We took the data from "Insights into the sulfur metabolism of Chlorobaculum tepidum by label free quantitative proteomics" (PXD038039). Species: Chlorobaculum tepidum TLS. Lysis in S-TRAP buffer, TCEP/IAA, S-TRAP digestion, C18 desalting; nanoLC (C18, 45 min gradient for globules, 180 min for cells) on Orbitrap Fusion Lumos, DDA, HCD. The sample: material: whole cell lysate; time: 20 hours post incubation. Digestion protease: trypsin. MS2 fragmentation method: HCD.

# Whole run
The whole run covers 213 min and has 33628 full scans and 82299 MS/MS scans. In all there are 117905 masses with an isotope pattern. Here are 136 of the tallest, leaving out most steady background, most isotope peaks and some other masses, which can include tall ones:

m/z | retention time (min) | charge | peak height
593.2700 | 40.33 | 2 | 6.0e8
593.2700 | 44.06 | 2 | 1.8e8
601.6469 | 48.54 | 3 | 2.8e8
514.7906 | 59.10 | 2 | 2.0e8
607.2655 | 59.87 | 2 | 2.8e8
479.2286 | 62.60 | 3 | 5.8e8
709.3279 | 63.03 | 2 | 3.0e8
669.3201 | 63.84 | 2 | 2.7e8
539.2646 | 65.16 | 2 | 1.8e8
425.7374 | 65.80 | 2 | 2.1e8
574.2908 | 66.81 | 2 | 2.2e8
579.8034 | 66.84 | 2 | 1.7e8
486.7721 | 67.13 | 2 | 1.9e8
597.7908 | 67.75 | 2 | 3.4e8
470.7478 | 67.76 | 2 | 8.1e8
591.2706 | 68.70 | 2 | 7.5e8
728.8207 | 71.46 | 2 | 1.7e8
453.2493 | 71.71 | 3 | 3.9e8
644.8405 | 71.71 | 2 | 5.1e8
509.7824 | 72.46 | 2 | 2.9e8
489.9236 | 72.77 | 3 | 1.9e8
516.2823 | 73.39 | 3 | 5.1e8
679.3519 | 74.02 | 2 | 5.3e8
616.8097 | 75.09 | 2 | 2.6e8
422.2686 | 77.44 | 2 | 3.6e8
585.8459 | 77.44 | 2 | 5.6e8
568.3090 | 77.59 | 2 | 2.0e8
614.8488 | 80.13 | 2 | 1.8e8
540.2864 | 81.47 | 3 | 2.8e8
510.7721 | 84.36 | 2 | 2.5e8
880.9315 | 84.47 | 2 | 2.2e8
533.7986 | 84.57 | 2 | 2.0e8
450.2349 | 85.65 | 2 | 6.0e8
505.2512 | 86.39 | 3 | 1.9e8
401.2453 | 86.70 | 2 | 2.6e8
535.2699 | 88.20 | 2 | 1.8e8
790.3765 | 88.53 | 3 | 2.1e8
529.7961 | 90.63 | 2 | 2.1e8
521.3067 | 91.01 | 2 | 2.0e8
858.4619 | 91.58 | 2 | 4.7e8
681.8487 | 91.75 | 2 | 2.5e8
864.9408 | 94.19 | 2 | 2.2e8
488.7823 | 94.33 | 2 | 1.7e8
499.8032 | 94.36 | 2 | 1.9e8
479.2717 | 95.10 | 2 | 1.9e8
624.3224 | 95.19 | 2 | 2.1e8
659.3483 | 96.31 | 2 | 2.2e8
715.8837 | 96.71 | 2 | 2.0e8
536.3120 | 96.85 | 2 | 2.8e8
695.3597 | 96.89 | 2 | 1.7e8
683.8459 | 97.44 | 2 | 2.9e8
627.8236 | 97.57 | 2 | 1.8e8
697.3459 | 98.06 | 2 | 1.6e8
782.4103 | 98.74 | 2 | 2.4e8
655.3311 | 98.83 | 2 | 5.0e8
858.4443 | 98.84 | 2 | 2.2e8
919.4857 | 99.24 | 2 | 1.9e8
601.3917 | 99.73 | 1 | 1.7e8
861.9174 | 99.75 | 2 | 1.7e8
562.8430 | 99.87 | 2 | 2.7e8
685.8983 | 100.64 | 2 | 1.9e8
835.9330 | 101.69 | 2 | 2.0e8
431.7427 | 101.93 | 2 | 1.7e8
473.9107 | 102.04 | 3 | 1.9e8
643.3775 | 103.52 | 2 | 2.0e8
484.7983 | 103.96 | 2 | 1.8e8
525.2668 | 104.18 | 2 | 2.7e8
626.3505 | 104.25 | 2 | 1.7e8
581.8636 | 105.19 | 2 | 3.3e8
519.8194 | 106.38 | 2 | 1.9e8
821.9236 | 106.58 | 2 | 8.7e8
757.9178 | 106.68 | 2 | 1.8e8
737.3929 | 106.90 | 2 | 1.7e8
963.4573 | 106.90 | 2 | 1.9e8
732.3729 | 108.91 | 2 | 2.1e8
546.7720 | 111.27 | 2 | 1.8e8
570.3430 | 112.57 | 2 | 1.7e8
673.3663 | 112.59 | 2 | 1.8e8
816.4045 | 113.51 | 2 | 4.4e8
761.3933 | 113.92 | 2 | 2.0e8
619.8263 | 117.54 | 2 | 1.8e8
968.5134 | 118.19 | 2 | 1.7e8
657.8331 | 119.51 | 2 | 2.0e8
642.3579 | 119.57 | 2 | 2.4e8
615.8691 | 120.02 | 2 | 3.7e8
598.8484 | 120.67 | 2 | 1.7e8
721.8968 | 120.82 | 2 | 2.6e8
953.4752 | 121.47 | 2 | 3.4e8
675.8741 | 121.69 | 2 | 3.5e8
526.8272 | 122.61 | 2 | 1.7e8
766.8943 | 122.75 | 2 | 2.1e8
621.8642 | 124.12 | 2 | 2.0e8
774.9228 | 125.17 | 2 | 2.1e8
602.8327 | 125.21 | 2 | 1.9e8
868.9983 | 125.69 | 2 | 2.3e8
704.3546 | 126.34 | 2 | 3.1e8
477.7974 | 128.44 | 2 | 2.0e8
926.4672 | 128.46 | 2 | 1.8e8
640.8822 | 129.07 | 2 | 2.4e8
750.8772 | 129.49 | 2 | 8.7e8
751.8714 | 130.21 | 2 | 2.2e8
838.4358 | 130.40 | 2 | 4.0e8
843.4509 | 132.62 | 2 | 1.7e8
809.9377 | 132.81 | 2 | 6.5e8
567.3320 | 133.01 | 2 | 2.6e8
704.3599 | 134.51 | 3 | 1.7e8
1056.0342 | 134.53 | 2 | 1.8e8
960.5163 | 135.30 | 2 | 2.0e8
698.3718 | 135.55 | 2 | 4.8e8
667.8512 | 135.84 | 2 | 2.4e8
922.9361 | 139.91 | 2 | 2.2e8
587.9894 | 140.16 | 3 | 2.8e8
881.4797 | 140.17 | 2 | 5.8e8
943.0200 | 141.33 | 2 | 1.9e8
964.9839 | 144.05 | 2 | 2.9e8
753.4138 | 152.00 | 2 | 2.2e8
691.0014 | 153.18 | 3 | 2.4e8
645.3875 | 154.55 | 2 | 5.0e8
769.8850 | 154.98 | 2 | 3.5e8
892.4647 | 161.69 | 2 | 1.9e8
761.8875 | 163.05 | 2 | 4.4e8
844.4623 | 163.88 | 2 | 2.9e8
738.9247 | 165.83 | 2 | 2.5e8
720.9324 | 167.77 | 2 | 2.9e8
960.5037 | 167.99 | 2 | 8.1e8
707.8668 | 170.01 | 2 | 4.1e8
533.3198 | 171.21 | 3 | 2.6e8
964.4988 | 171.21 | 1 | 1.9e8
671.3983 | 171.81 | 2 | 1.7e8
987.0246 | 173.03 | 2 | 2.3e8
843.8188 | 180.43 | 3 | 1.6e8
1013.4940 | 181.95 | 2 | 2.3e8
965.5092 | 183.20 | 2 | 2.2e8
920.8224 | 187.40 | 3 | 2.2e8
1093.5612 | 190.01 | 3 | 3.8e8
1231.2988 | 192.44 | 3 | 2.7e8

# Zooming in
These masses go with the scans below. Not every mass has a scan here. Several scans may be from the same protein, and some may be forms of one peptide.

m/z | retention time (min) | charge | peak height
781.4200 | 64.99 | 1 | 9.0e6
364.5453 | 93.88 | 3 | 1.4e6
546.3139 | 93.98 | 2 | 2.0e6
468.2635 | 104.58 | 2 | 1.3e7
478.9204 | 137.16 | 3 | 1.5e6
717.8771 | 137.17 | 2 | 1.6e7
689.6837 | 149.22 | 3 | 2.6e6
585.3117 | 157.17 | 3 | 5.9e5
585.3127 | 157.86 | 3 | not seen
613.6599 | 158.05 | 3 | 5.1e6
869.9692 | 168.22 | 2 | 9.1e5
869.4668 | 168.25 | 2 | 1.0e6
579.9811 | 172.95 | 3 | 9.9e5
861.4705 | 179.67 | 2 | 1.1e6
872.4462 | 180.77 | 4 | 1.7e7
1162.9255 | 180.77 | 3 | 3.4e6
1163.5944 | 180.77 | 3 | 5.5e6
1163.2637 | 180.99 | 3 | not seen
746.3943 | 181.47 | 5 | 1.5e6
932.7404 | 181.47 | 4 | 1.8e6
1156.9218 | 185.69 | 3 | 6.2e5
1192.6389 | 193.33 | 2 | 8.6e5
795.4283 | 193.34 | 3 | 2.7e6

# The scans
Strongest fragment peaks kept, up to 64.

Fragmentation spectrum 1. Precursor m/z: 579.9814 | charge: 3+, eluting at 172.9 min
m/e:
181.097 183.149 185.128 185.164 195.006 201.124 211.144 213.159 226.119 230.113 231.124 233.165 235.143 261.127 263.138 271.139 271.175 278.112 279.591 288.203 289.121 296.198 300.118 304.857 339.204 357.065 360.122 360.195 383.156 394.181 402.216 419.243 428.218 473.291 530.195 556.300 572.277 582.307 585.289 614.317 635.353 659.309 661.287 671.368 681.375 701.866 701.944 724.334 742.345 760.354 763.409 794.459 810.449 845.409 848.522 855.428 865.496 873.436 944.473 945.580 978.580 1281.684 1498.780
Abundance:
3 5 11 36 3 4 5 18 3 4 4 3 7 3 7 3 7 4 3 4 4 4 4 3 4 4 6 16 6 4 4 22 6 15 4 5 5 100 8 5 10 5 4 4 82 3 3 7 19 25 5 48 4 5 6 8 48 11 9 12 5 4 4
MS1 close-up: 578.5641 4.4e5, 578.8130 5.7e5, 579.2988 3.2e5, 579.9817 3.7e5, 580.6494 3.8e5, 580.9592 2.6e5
Peptide matches:
#1 VIM[+15.9949]PDSTIALVYMLR [99%]
Fragment ions: 185.128: int IA, 185.164: a2, 213.159: b2, 235.143: int VY-CO, 261.127: int IM[+15.9949], 263.138: int VY, 271.175: y2-NH3, 288.203: y2, 296.198: b3-CH4SO, 300.118: int PDS, 360.122: int M[+15.9949]PD, 360.195: b3, 394.181: int VYM, 402.216: y3-NH3, 419.243: y3, 572.277: b5, 582.307: y4, 585.289: int PDSTIA, 659.309: b6, 681.375: y5, 742.345: b7-H2O, 760.354: b7, 794.459: y6, 855.428: b8-H2O, 865.496: y7, 873.436: b8, 944.473: b9, 978.580: y8, 1281.684: y11

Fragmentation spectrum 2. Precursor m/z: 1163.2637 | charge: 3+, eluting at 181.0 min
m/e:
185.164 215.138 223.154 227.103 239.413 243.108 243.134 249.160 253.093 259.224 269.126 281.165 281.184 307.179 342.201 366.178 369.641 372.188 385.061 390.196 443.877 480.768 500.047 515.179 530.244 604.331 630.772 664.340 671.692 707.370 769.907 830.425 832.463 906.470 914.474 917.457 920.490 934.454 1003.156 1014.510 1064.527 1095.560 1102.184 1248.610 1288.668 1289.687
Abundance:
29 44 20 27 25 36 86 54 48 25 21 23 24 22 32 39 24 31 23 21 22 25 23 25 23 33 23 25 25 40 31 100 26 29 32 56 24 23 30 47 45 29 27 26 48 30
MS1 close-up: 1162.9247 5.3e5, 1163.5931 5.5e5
Peptide matches:
#1 ELVIHDPEILEHISAEEINQLFSPETIQDK at M+1 [85%]
#2 something else [15%]
Fragment ions: 215.138: a2, 243.134: b2, 342.201: b3, 366.178: int IHD, 372.188: y3-H2O, 390.196: y3, 604.331: y5, 707.370: b6, 769.907: b13++, 830.425: y7, 917.457: y8, 1064.527: y9, 1288.668: b11

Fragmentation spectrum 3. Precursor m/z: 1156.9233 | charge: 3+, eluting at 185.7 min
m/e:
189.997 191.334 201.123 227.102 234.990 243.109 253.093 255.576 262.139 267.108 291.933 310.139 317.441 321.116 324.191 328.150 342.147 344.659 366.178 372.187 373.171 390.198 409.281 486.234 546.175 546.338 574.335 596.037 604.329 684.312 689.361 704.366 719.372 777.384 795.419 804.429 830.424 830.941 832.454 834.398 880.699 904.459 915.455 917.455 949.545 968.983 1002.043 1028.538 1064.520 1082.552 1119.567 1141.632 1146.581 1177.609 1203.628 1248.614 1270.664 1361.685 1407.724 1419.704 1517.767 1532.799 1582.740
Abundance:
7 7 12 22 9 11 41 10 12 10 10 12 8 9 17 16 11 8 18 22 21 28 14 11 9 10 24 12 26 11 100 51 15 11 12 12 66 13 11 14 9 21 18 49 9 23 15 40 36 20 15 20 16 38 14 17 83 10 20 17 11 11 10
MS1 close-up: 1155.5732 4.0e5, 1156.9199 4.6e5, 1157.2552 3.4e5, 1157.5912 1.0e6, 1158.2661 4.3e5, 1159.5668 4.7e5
Peptide matches:
#1 [-18.0106]-ELVIHDPEILEHISAEEINQLFSPETIQDK [70%]
#2 something else [30%]
Fragment ions: 201.123: int IS, 227.102: int PE, 243.109: int NQ, 253.093: int HD, 262.139: y2, 267.108: int EH, 310.139: int PET-H2O, 324.191: b3, 328.150: int PET, 366.178: int IHD, 372.187: y3-H2O, 373.171: y3-NH3, 390.198: y3, 546.338: a5, 574.335: b5, 604.329: y5, 689.361: b6, 704.366: b12++, 719.372: int PEILEH, 795.419: b14-H2O++, 804.429: b14++, 830.424: y7, 830.941: b15-H2O++, 904.459: b16++, 915.455: b8, 917.455: y8, 968.983: b17++, 1028.538: b9, 1064.520: y9, 1082.552: b19++, 1141.632: b10, 1146.581: b20++, 1177.609: y10, 1270.664: b11, 1407.724: b12, 1419.704: y12, 1532.799: y13

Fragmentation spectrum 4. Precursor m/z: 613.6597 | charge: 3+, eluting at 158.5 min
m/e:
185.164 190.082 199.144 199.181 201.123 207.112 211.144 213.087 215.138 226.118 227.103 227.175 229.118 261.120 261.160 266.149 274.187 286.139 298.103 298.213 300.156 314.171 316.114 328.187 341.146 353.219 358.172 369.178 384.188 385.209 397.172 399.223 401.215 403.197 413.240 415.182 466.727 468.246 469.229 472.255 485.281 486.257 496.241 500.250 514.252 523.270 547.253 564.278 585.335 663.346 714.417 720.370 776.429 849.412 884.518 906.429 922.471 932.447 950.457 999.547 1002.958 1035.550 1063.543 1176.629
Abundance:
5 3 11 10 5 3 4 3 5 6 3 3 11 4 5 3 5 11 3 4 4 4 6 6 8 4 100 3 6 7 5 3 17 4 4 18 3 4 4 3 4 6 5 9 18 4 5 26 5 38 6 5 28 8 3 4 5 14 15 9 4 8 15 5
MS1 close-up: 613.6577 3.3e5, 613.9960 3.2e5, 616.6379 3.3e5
Peptide matches:
#1 TFRDSIETLLVYPER [99%]
Fragment ions: 384.188: y3-NH3, 401.215: y3, 466.727: b8-H2O++, 472.255: int RDSI, 523.270: b9-H2O++, 547.253: y4-NH3, 564.278: y4, 663.346: y5, 720.370: b6, 776.429: y6, 849.412: b7, 932.447: b8-H2O, 950.457: b8, 1035.550: a9, 1063.543: b9, 1176.629: b10

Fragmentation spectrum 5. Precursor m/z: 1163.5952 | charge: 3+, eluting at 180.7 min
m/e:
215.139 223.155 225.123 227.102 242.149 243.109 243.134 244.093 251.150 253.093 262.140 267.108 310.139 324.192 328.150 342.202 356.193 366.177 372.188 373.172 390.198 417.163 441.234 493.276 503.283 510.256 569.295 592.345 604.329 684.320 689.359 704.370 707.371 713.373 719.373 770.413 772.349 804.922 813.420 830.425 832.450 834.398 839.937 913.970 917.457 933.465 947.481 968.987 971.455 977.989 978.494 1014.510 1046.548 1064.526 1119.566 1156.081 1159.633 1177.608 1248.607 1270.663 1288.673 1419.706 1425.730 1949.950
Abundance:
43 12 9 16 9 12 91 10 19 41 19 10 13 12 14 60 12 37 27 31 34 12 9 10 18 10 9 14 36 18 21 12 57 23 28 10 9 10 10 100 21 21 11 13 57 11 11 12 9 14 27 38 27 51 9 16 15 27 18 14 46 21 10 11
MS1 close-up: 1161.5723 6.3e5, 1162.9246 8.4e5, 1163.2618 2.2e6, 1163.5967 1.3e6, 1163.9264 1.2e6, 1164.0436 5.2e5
Peptide matches:
#1 ELVIHDPEILEHISAEEINQLFSPETIQDK at M+2 [98%]
Fragment ions: 215.139: a2, 223.155: int IH-CO, 225.123: b2-H2O, 227.102: int PE, 242.149: int QL, 243.109: int NQ, 243.134: b2, 244.093: int QD, 251.150: int IH, 253.093: int HD, 262.140: y2, 267.108: int EH, 310.139: int PET-H2O, 324.192: b3-H2O, 328.150: int PET, 342.202: b3, 356.193: int INQ, 366.177: int IHD, 372.188: y3-H2O, 373.172: y3-NH3, 390.198: y3, 417.163: int SAEE, 441.234: int PETI, 493.276: int ILEH, 503.283: y4, 569.295: int PETIQ, 592.345: b5, 604.329: y5, 684.320: int PETIQD, 689.359: b6-H2O, 704.370: b12-H2O++, 707.371: b6, 713.373: b12++, 719.373: int PEILEH, 830.425: y7, 839.937: b15-H2O++, 917.457: y8, 933.465: b8, 968.987: b17-H2O++, 977.989: b17++, 978.494: b17++ M+1, 1046.548: b9, 1064.526: y9, 1159.633: b10, 1177.608: y10, 1270.663: b11-H2O, 1288.673: b11, 1419.706: y12, 1425.730: b12

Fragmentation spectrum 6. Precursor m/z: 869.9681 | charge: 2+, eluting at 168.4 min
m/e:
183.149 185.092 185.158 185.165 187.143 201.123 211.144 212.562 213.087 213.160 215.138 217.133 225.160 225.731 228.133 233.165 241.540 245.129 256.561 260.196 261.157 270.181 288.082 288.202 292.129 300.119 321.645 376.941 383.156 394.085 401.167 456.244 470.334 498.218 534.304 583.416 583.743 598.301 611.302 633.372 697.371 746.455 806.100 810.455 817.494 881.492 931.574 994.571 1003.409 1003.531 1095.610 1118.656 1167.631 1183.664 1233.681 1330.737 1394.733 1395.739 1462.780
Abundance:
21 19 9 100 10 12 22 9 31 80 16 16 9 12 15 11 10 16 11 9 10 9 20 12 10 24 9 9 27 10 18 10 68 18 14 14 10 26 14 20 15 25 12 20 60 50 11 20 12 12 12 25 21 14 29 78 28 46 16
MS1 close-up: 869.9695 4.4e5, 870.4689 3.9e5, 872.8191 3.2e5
Peptide matches:
#1 VIMPDSTIALVYM[+15.9949]LR at M+1 [99%]
Fragment ions: 185.165: a2, 213.160: b2, 288.202: y2, 300.119: int PDS, 401.167: int PDST, 534.304: y4-CH4SO, 598.301: y4, 633.372: y5-CH4SO, 697.371: y5, 746.455: y6-CH4SO, 810.455: y6, 817.494: y7-CH4SO, 881.492: y7, 994.571: y8, 1095.610: y9, 1118.656: y10-CH4SO, 1233.681: y11-CH4SO, 1330.737: y12-CH4SO, 1394.733: y12, 1395.739: y12 M+1

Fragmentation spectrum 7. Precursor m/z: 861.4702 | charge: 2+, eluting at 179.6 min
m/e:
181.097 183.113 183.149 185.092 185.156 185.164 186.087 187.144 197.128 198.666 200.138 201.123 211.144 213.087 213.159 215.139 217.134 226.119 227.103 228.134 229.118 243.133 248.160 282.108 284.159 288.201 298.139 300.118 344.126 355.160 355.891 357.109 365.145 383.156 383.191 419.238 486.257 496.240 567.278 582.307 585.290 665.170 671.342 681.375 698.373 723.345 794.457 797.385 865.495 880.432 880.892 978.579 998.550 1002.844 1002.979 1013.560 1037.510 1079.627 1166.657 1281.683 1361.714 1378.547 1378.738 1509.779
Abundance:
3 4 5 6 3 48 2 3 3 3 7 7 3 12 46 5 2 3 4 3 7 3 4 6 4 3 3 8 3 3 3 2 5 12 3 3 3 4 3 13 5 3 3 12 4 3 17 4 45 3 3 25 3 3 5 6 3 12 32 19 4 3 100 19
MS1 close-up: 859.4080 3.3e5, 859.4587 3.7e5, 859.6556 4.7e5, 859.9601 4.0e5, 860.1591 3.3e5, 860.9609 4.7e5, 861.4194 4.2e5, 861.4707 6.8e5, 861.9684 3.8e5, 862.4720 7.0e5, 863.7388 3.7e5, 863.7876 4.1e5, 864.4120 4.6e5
Relative to scan 1, this peptide measures about 16.00 Da lighter. The peaks in common include that scan's y2, y3, y4, y5, y6, y7, y8 and y11.
Peptide matches:
#1 VIMPDSTIALVYMLR [99%]
Fragment ions: 185.092: int PD-CO, 185.164: a2, 187.144: int TI-CO, 197.128: int TI-H2O, 213.087: int PD, 213.159: b2, 215.139: int TI, 282.108: int PDS-H2O, 288.201: y2, 300.118: int PDS, 344.126: int MPD, 419.238: y3, 582.307: y4, 585.290: int PDSTIA, 681.375: y5, 794.457: y6, 865.495: y7, 978.579: y8, 1079.627: y9, 1166.657: y10, 1281.683: y11, 1361.714: y12-NH3, 1378.738: y12, 1509.779: y13

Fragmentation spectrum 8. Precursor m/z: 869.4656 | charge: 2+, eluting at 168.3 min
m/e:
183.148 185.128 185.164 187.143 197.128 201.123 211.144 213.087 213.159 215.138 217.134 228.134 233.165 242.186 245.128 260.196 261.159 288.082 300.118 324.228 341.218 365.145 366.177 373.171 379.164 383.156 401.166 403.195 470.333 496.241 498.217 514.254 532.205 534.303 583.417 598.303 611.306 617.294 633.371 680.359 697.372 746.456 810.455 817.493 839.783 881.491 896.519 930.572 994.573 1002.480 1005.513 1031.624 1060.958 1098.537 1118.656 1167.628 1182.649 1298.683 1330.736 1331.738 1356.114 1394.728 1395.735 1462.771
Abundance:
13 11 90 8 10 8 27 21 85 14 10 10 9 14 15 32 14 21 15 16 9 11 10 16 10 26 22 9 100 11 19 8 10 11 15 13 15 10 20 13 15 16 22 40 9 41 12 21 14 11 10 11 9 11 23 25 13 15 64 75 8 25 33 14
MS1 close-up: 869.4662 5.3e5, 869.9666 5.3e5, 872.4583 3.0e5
Relative to scan 7, the neutral mass is about 15.99 Da heavier. The peaks in common include that scan's b2. Shifted by that mass: scan 7's y4 to 598.303, y5 to 697.372, y6 to 810.455, y7 to 881.491, y8 to 994.573.
Peptide matches:
#1 VIMPDSTIALVYM[+15.9949]LR [99%]
Fragment ions: 185.164: a2, 213.159: b2, 300.118: int PDS, 401.166: int PDST, 514.254: int PDSTI, 534.303: y4-CH4SO, 598.303: y4, 633.371: y5-CH4SO, 697.372: y5, 746.456: y6-CH4SO, 810.455: y6, 817.493: y7-CH4SO, 881.491: y7, 930.572: y8-CH4SO, 994.573: y8, 1031.624: y9-CH4SO, 1118.656: y10-CH4SO, 1182.649: y10, 1330.736: y12-CH4SO, 1331.738: y12-CH4SO M+1, 1394.728: y12, 1395.735: y12 M+1

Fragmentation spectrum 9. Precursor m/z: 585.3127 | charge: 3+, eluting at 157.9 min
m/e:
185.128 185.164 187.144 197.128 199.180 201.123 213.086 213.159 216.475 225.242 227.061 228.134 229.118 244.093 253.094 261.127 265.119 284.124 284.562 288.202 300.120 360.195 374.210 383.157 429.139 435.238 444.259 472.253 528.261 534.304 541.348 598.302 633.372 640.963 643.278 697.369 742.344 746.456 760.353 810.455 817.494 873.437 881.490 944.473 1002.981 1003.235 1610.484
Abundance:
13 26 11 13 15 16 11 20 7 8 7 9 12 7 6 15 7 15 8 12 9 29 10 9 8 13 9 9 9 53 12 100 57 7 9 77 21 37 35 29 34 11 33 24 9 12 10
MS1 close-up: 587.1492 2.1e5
Compared with scan 1, this peptide measures about 15.99 Da heavier. Recurring here: scan 1's b2, b3, b7, b8, b9 and y2. Shifted by that mass: that scan's y3 to 435.238, y4 to 598.302, y5 to 697.369, y6 to 810.455, y7 to 881.490.
Peptide matches:
#1 VIM[+15.9949]PDSTIALVYM[+15.9949]LR [99%]
Fragment ions: 185.128: int IA, 185.164: a2, 213.086: int PD, 213.159: b2, 261.127: int IM[+15.9949], 288.202: y2, 300.120: int PDS, 360.195: b3, 435.238: y3, 534.304: y4-CH4SO, 598.302: y4, 633.372: y5-CH4SO, 697.369: y5, 742.344: b7-H2O, 746.456: y6-CH4SO, 760.353: b7, 810.455: y6, 817.494: y7-CH4SO, 873.437: b8, 881.490: y7, 944.473: b9

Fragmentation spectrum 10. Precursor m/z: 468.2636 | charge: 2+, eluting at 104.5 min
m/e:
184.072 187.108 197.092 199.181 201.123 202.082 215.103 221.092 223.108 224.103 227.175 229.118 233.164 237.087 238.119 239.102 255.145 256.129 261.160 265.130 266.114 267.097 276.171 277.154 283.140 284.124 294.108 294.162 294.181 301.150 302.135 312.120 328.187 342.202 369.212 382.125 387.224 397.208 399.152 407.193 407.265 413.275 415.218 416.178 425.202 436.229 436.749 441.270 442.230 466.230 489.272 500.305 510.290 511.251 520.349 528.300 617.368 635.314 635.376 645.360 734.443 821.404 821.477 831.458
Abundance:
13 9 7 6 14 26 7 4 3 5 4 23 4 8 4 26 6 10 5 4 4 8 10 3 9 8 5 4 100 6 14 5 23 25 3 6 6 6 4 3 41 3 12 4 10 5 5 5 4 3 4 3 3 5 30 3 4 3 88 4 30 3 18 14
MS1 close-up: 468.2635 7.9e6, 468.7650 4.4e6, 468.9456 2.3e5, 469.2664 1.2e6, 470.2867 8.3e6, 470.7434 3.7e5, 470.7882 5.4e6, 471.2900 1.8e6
Peptide matches:
#1 NSVDIIFK [99%]
Fragment ions: 184.072: b2-H2O, 187.108: int SV, 199.181: int II-CO, 201.123: int DI-CO, 202.082: b2, 215.103: int VD, 227.175: int II, 229.118: int DI, 233.164: int IF-CO, 261.160: int IF, 276.171: y2-H2O, 277.154: y2-NH3, 283.140: b3-H2O, 284.124: b3-NH3, 294.181: y2, 301.150: b3, 302.135: int SVD, 328.187: int VDI, 342.202: int DII, 399.152: b4-NH3, 407.265: y3, 415.218: int SVDI, 416.178: b4, 441.270: int VDII, 489.272: int DIIF, 511.251: b5-H2O, 520.349: y4, 617.368: y5-H2O, 635.376: y5, 734.443: y6, 821.477: y7

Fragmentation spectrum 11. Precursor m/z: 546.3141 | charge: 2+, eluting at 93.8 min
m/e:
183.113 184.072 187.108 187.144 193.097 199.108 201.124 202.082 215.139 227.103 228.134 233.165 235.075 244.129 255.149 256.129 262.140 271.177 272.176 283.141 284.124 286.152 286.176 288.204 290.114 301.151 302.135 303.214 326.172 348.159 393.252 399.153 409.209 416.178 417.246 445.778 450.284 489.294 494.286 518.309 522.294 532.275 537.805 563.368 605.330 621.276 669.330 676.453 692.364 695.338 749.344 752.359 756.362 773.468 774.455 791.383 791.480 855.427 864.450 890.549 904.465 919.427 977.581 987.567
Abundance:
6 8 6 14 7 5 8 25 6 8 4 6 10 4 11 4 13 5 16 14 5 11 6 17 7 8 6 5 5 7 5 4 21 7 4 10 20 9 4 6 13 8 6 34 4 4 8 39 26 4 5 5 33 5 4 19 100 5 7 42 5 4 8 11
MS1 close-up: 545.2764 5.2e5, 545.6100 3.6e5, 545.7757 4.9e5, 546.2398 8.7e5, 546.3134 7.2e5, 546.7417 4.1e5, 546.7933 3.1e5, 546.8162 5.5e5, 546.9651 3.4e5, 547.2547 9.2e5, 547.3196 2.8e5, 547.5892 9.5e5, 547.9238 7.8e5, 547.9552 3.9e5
Relative to scan 10, the neutral mass is about 156.10 Da heavier. Shared peaks include that scan's b2, b3 and b4. Moved by the same mass: that scan's y2 to 450.284 (y3 here), y3 to 563.368 (y4 here), y4 to 676.453 (y5 here), y5 to 791.480 (y6 here), y6 to 890.549 (y7 here).
Peptide matches:
#1 NSVDIIFKR [99%]
Fragment ions: 184.072: b2-H2O, 187.108: int SV, 202.082: b2, 283.141: b3-H2O, 284.124: b3-NH3, 301.151: b3, 302.135: int SVD, 303.214: y2, 399.153: b4-NH3, 416.178: b4, 445.778: y7++, 450.284: y3, 489.294: y8++, 537.805: prec-NH3++, 563.368: y4, 676.453: y5, 773.468: y6-H2O, 774.455: y6-NH3, 791.480: y6, 890.549: y7, 977.581: y8
Further peaks fit a co-eluting peptide: DGYSM[+15.9949]IFDK, 2+, precursor 546.24. Ions: 262.140: y2, 409.209: y3, 522.294: y4, 669.330: y5, 756.362: y6, 919.427: y7

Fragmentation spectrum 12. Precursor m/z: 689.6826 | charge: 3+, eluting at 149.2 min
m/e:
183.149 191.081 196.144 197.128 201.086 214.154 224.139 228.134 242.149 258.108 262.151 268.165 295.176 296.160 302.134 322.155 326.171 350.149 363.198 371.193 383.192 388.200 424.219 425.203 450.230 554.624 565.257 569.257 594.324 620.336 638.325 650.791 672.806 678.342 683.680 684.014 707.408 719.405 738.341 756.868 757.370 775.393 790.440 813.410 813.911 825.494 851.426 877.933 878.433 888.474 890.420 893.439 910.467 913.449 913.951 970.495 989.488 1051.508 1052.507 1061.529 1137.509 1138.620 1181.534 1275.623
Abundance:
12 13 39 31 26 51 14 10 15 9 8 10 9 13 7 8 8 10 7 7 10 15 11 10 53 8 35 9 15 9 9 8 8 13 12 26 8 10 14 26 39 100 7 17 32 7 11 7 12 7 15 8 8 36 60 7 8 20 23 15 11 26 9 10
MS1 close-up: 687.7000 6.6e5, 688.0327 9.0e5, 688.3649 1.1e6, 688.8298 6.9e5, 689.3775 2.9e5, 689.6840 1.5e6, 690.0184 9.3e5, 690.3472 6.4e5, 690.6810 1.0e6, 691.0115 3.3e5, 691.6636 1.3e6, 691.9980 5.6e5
Peptide matches: not identified

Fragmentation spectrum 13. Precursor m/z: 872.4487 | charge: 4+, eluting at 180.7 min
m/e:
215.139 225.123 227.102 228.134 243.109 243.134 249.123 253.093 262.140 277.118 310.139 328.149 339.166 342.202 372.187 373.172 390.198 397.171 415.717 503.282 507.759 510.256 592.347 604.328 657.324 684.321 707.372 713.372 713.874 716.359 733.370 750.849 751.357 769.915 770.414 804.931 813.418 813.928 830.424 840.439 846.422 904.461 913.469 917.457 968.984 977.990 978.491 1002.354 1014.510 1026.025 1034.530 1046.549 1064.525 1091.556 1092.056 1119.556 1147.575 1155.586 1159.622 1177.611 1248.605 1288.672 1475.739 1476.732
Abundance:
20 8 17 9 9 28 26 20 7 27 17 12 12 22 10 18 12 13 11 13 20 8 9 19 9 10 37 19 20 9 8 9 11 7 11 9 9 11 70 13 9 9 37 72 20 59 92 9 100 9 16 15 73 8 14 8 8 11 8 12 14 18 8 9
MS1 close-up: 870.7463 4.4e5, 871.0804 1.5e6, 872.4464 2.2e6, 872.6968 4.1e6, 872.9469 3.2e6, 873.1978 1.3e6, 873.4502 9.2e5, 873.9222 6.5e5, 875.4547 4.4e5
Peptide matches:
#1 ELVIHDPEILEHISAEEINQLFSPETIQDK [99%]
Fragment ions: 215.139: a2, 225.123: b2-H2O, 227.102: int PE, 228.134: int IN, 243.109: int NQ, 243.134: b2, 253.093: int HD, 262.140: y2, 310.139: int PET-H2O, 328.149: int PET, 342.202: b3, 372.187: y3-H2O, 373.172: y3-NH3, 390.198: y3, 415.717: y7++, 503.282: y4, 592.347: b5, 604.328: y5, 684.321: int PETIQD, 707.372: b6, 713.372: b12++, 713.874: b12++ M+1, 733.370: y6, 769.915: b13++, 770.414: b13++ M+1, 830.424: y7, 904.461: b16-H2O++, 913.469: b16++, 917.457: y8, 968.984: b17-H2O++, 977.990: b17++, 978.491: b17++ M+1, 1034.530: b18++, 1046.549: b9, 1064.525: y9, 1091.556: b19++, 1092.056: b19++ M+1, 1155.586: b20++, 1177.611: y10, 1288.672: b11

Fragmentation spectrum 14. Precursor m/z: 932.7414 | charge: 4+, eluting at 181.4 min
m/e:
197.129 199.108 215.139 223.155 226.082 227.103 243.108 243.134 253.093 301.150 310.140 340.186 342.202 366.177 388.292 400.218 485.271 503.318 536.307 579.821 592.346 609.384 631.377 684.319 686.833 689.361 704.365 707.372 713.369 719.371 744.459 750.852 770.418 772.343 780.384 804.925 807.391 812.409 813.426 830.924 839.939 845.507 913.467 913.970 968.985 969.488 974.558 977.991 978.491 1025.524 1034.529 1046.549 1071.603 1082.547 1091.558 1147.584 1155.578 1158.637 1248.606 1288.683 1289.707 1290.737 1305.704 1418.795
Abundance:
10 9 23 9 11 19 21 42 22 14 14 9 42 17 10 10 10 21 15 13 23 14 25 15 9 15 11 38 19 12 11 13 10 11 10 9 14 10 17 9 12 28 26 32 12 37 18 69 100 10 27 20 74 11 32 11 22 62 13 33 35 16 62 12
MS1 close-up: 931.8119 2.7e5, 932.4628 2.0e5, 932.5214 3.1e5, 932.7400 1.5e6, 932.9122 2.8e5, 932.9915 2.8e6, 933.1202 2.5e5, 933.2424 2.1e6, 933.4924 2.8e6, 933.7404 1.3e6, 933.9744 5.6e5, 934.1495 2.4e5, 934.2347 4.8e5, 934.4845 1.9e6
Relative to scan 13, the neutral mass is about 241.17 Da heavier. Recurring here: scan 13's b9, b11, b12++, b16++, b17++, b18++, b19++ and b20++. Shifted by that mass: scan 13's y2 to 503.318 (y4 here), y3 to 631.377 (y5 here), y4 to 744.459 (y6 here), y5 to 845.507 (y7 here), y6 to 974.558 (y8 here).
Peptide matches:
#1 ELVIHDPEILEHISAEEINQLFSPETIQDKLK [99%]
Fragment ions: 199.108: int PE-CO, 215.139: a2, 227.103: int PE, 243.108: int NQ, 243.134: b2, 253.093: int HD, 340.186: int PEI, 342.202: b3, 366.177: int IHD, 388.292: y3, 485.271: int IQDK, 503.318: y4, 536.307: y9++, 579.821: y10++, 592.346: b5, 631.377: y5, 684.319: int PETIQD, 689.361: b6-H2O, 704.365: b12-H2O++, 707.372: b6, 713.369: b12++, 719.371: int PEILEH, 744.459: y6, 813.426: b14++, 839.939: b15-H2O++, 845.507: y7, 913.467: b16++, 913.970: b16++ M+1, 968.985: b17-H2O++, 974.558: y8, 977.991: b17++, 978.491: b17++ M+1, 1025.524: b18-H2O++, 1034.529: b18++, 1046.549: b9, 1071.603: y9, 1082.547: b19-H2O++, 1091.558: b19++, 1155.578: b20++, 1158.637: y10, 1288.683: b11, 1305.704: y11, 1418.795: y12

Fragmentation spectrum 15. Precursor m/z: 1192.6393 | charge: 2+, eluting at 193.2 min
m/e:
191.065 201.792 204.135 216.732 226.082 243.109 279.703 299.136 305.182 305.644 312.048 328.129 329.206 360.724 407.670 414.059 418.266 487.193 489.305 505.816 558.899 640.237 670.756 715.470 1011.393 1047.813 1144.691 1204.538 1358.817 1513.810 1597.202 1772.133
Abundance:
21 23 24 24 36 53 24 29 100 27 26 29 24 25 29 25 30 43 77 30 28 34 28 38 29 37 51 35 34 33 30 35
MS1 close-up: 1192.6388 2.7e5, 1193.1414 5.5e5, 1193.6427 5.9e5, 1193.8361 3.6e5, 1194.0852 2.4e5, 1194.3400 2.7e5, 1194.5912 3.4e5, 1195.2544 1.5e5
Peptide matches:
#1 QNFDTSYGLTLSQTLLLALTGK [90%]
Fragment ions: 204.135: y2, 226.082: b2-NH3, 243.109: b2, 305.182: y3, 418.266: y4, 487.193: b4-H2O, 489.305: y5, 715.470: y7, 1144.691: y11, 1358.817: y13

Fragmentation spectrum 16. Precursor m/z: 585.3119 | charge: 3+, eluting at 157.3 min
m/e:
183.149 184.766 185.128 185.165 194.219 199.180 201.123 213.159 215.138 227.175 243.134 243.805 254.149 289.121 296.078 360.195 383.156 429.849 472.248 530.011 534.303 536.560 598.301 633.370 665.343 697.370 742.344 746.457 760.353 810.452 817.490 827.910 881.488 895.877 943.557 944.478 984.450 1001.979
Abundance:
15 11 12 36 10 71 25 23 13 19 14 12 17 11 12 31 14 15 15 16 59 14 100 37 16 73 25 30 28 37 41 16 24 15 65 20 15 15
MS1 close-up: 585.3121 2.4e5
The same precursor as scan 9. Shared peaks include scan 9's b2, b3, b7, b9, y4, y5, y6 and y7.
Peptide matches:
#1 VIM[+15.9949]PDSTIALVYM[+15.9949]LR [99%]
Fragment ions: 185.165: a2, 213.159: b2, 360.195: b3, 534.303: y4-CH4SO, 598.301: y4, 633.370: y5-CH4SO, 697.370: y5, 742.344: b7-H2O, 746.457: y6-CH4SO, 760.353: b7, 810.452: y6, 817.490: y7-CH4SO, 881.488: y7, 944.478: b9

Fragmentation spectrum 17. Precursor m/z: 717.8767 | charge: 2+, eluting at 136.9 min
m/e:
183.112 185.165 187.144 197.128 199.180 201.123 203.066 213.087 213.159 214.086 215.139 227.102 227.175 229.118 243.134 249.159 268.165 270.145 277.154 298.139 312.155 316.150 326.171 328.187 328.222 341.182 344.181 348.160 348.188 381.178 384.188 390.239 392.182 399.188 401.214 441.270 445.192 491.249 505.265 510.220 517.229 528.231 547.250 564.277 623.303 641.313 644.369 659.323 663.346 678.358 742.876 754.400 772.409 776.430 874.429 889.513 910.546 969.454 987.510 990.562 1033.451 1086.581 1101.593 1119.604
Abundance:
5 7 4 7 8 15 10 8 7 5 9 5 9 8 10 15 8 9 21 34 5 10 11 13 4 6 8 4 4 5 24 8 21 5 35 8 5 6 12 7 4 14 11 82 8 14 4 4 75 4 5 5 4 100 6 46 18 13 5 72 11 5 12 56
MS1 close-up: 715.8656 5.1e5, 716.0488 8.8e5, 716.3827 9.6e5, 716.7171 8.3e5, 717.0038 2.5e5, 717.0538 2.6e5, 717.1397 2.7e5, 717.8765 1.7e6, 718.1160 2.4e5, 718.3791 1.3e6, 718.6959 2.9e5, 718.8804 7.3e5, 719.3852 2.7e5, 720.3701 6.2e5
Relative to scan 4, this peptide measures about 404.22 Da lighter. Recurring here: scan 4's y3, y4, y5 and y6. Shifted by that mass: that scan's b6 to 316.150 (b3 here), b7 to 445.192 (b4 here), b9 to 659.323 (b6 here), b10 to 772.409 (b7 here).
Peptide matches:
#1 DSIETLLVYPER [99%]
Fragment ions: 183.112: int SI-H2O, 185.165: int LV-CO, 187.144: int TL-CO, 197.128: int TL-H2O, 199.180: int LL-CO, 201.123: int SI, 203.066: b2, 213.159: int LV, 215.139: int TL, 227.102: int PE, 227.175: int LL, 243.134: int IE, 298.139: b3-H2O, 316.150: b3, 326.171: int IET-H2O, 328.222: int TLL, 344.181: int IET, 384.188: y3-NH3, 401.214: y3, 445.192: b4, 528.231: b5-H2O, 547.250: y4-NH3, 564.277: y4, 641.313: b6-H2O, 659.323: b6, 663.346: y5, 754.400: b7-H2O, 772.409: b7, 776.430: y6, 889.513: y7, 990.562: y8, 1101.593: y9-H2O, 1119.604: y9

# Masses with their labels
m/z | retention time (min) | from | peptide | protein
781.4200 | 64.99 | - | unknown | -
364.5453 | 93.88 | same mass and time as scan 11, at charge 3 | NSVDIIFKR | purB
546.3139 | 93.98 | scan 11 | NSVDIIFKR | purB
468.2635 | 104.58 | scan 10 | NSVDIIFK | purB
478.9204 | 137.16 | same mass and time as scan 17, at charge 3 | DSIETLLVYPER | purB
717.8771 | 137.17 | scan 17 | DSIETLLVYPER | purB
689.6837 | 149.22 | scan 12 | unknown | -
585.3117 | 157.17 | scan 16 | VIM[+15.9949]PDSTIALVYM[+15.9949]LR | purB
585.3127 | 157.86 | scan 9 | VIM[+15.9949]PDSTIALVYM[+15.9949]LR | purB
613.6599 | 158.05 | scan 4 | TFRDSIETLLVYPER | purB
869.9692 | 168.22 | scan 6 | VIMPDSTIALVYM[+15.9949]LR at M+1 | purB
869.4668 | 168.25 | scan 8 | VIMPDSTIALVYM[+15.9949]LR | purB
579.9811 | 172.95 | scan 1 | VIM[+15.9949]PDSTIALVYMLR | purB
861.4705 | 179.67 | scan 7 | VIMPDSTIALVYMLR | purB
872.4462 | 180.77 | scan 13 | ELVIHDPEILEHISAEEINQLFSPETIQDK | purB
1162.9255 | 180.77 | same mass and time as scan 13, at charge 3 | ELVIHDPEILEHISAEEINQLFSPETIQDK | purB
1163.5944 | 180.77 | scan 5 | ELVIHDPEILEHISAEEINQLFSPETIQDK at M+2 | purB
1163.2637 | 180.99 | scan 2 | ELVIHDPEILEHISAEEINQLFSPETIQDK at M+1 | purB
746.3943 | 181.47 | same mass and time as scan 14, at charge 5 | ELVIHDPEILEHISAEEINQLFSPETIQDKLK | purB
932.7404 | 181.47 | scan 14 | ELVIHDPEILEHISAEEINQLFSPETIQDKLK | purB
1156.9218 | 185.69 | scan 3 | [-18.0106]-ELVIHDPEILEHISAEEINQLFSPETIQDK (uncertain) | purB, if the peptide is right
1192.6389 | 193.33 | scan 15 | QNFDTSYGLTLSQTLLLALTGK | purB
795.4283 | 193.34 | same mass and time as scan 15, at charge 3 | QNFDTSYGLTLSQTLLLALTGK | purB

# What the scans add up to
- Scans 1, 2, 4, 5, 6, 7, 8, 9, 10, 11, 13, 14, 15, 16 and 17: 8 peptides of Adenylosuccinate lyase (purB, Q8KDQ6). These scans cover residues 311-340, 343-364 and 391-431 of its 434 residues. Scan 3 may belong here too.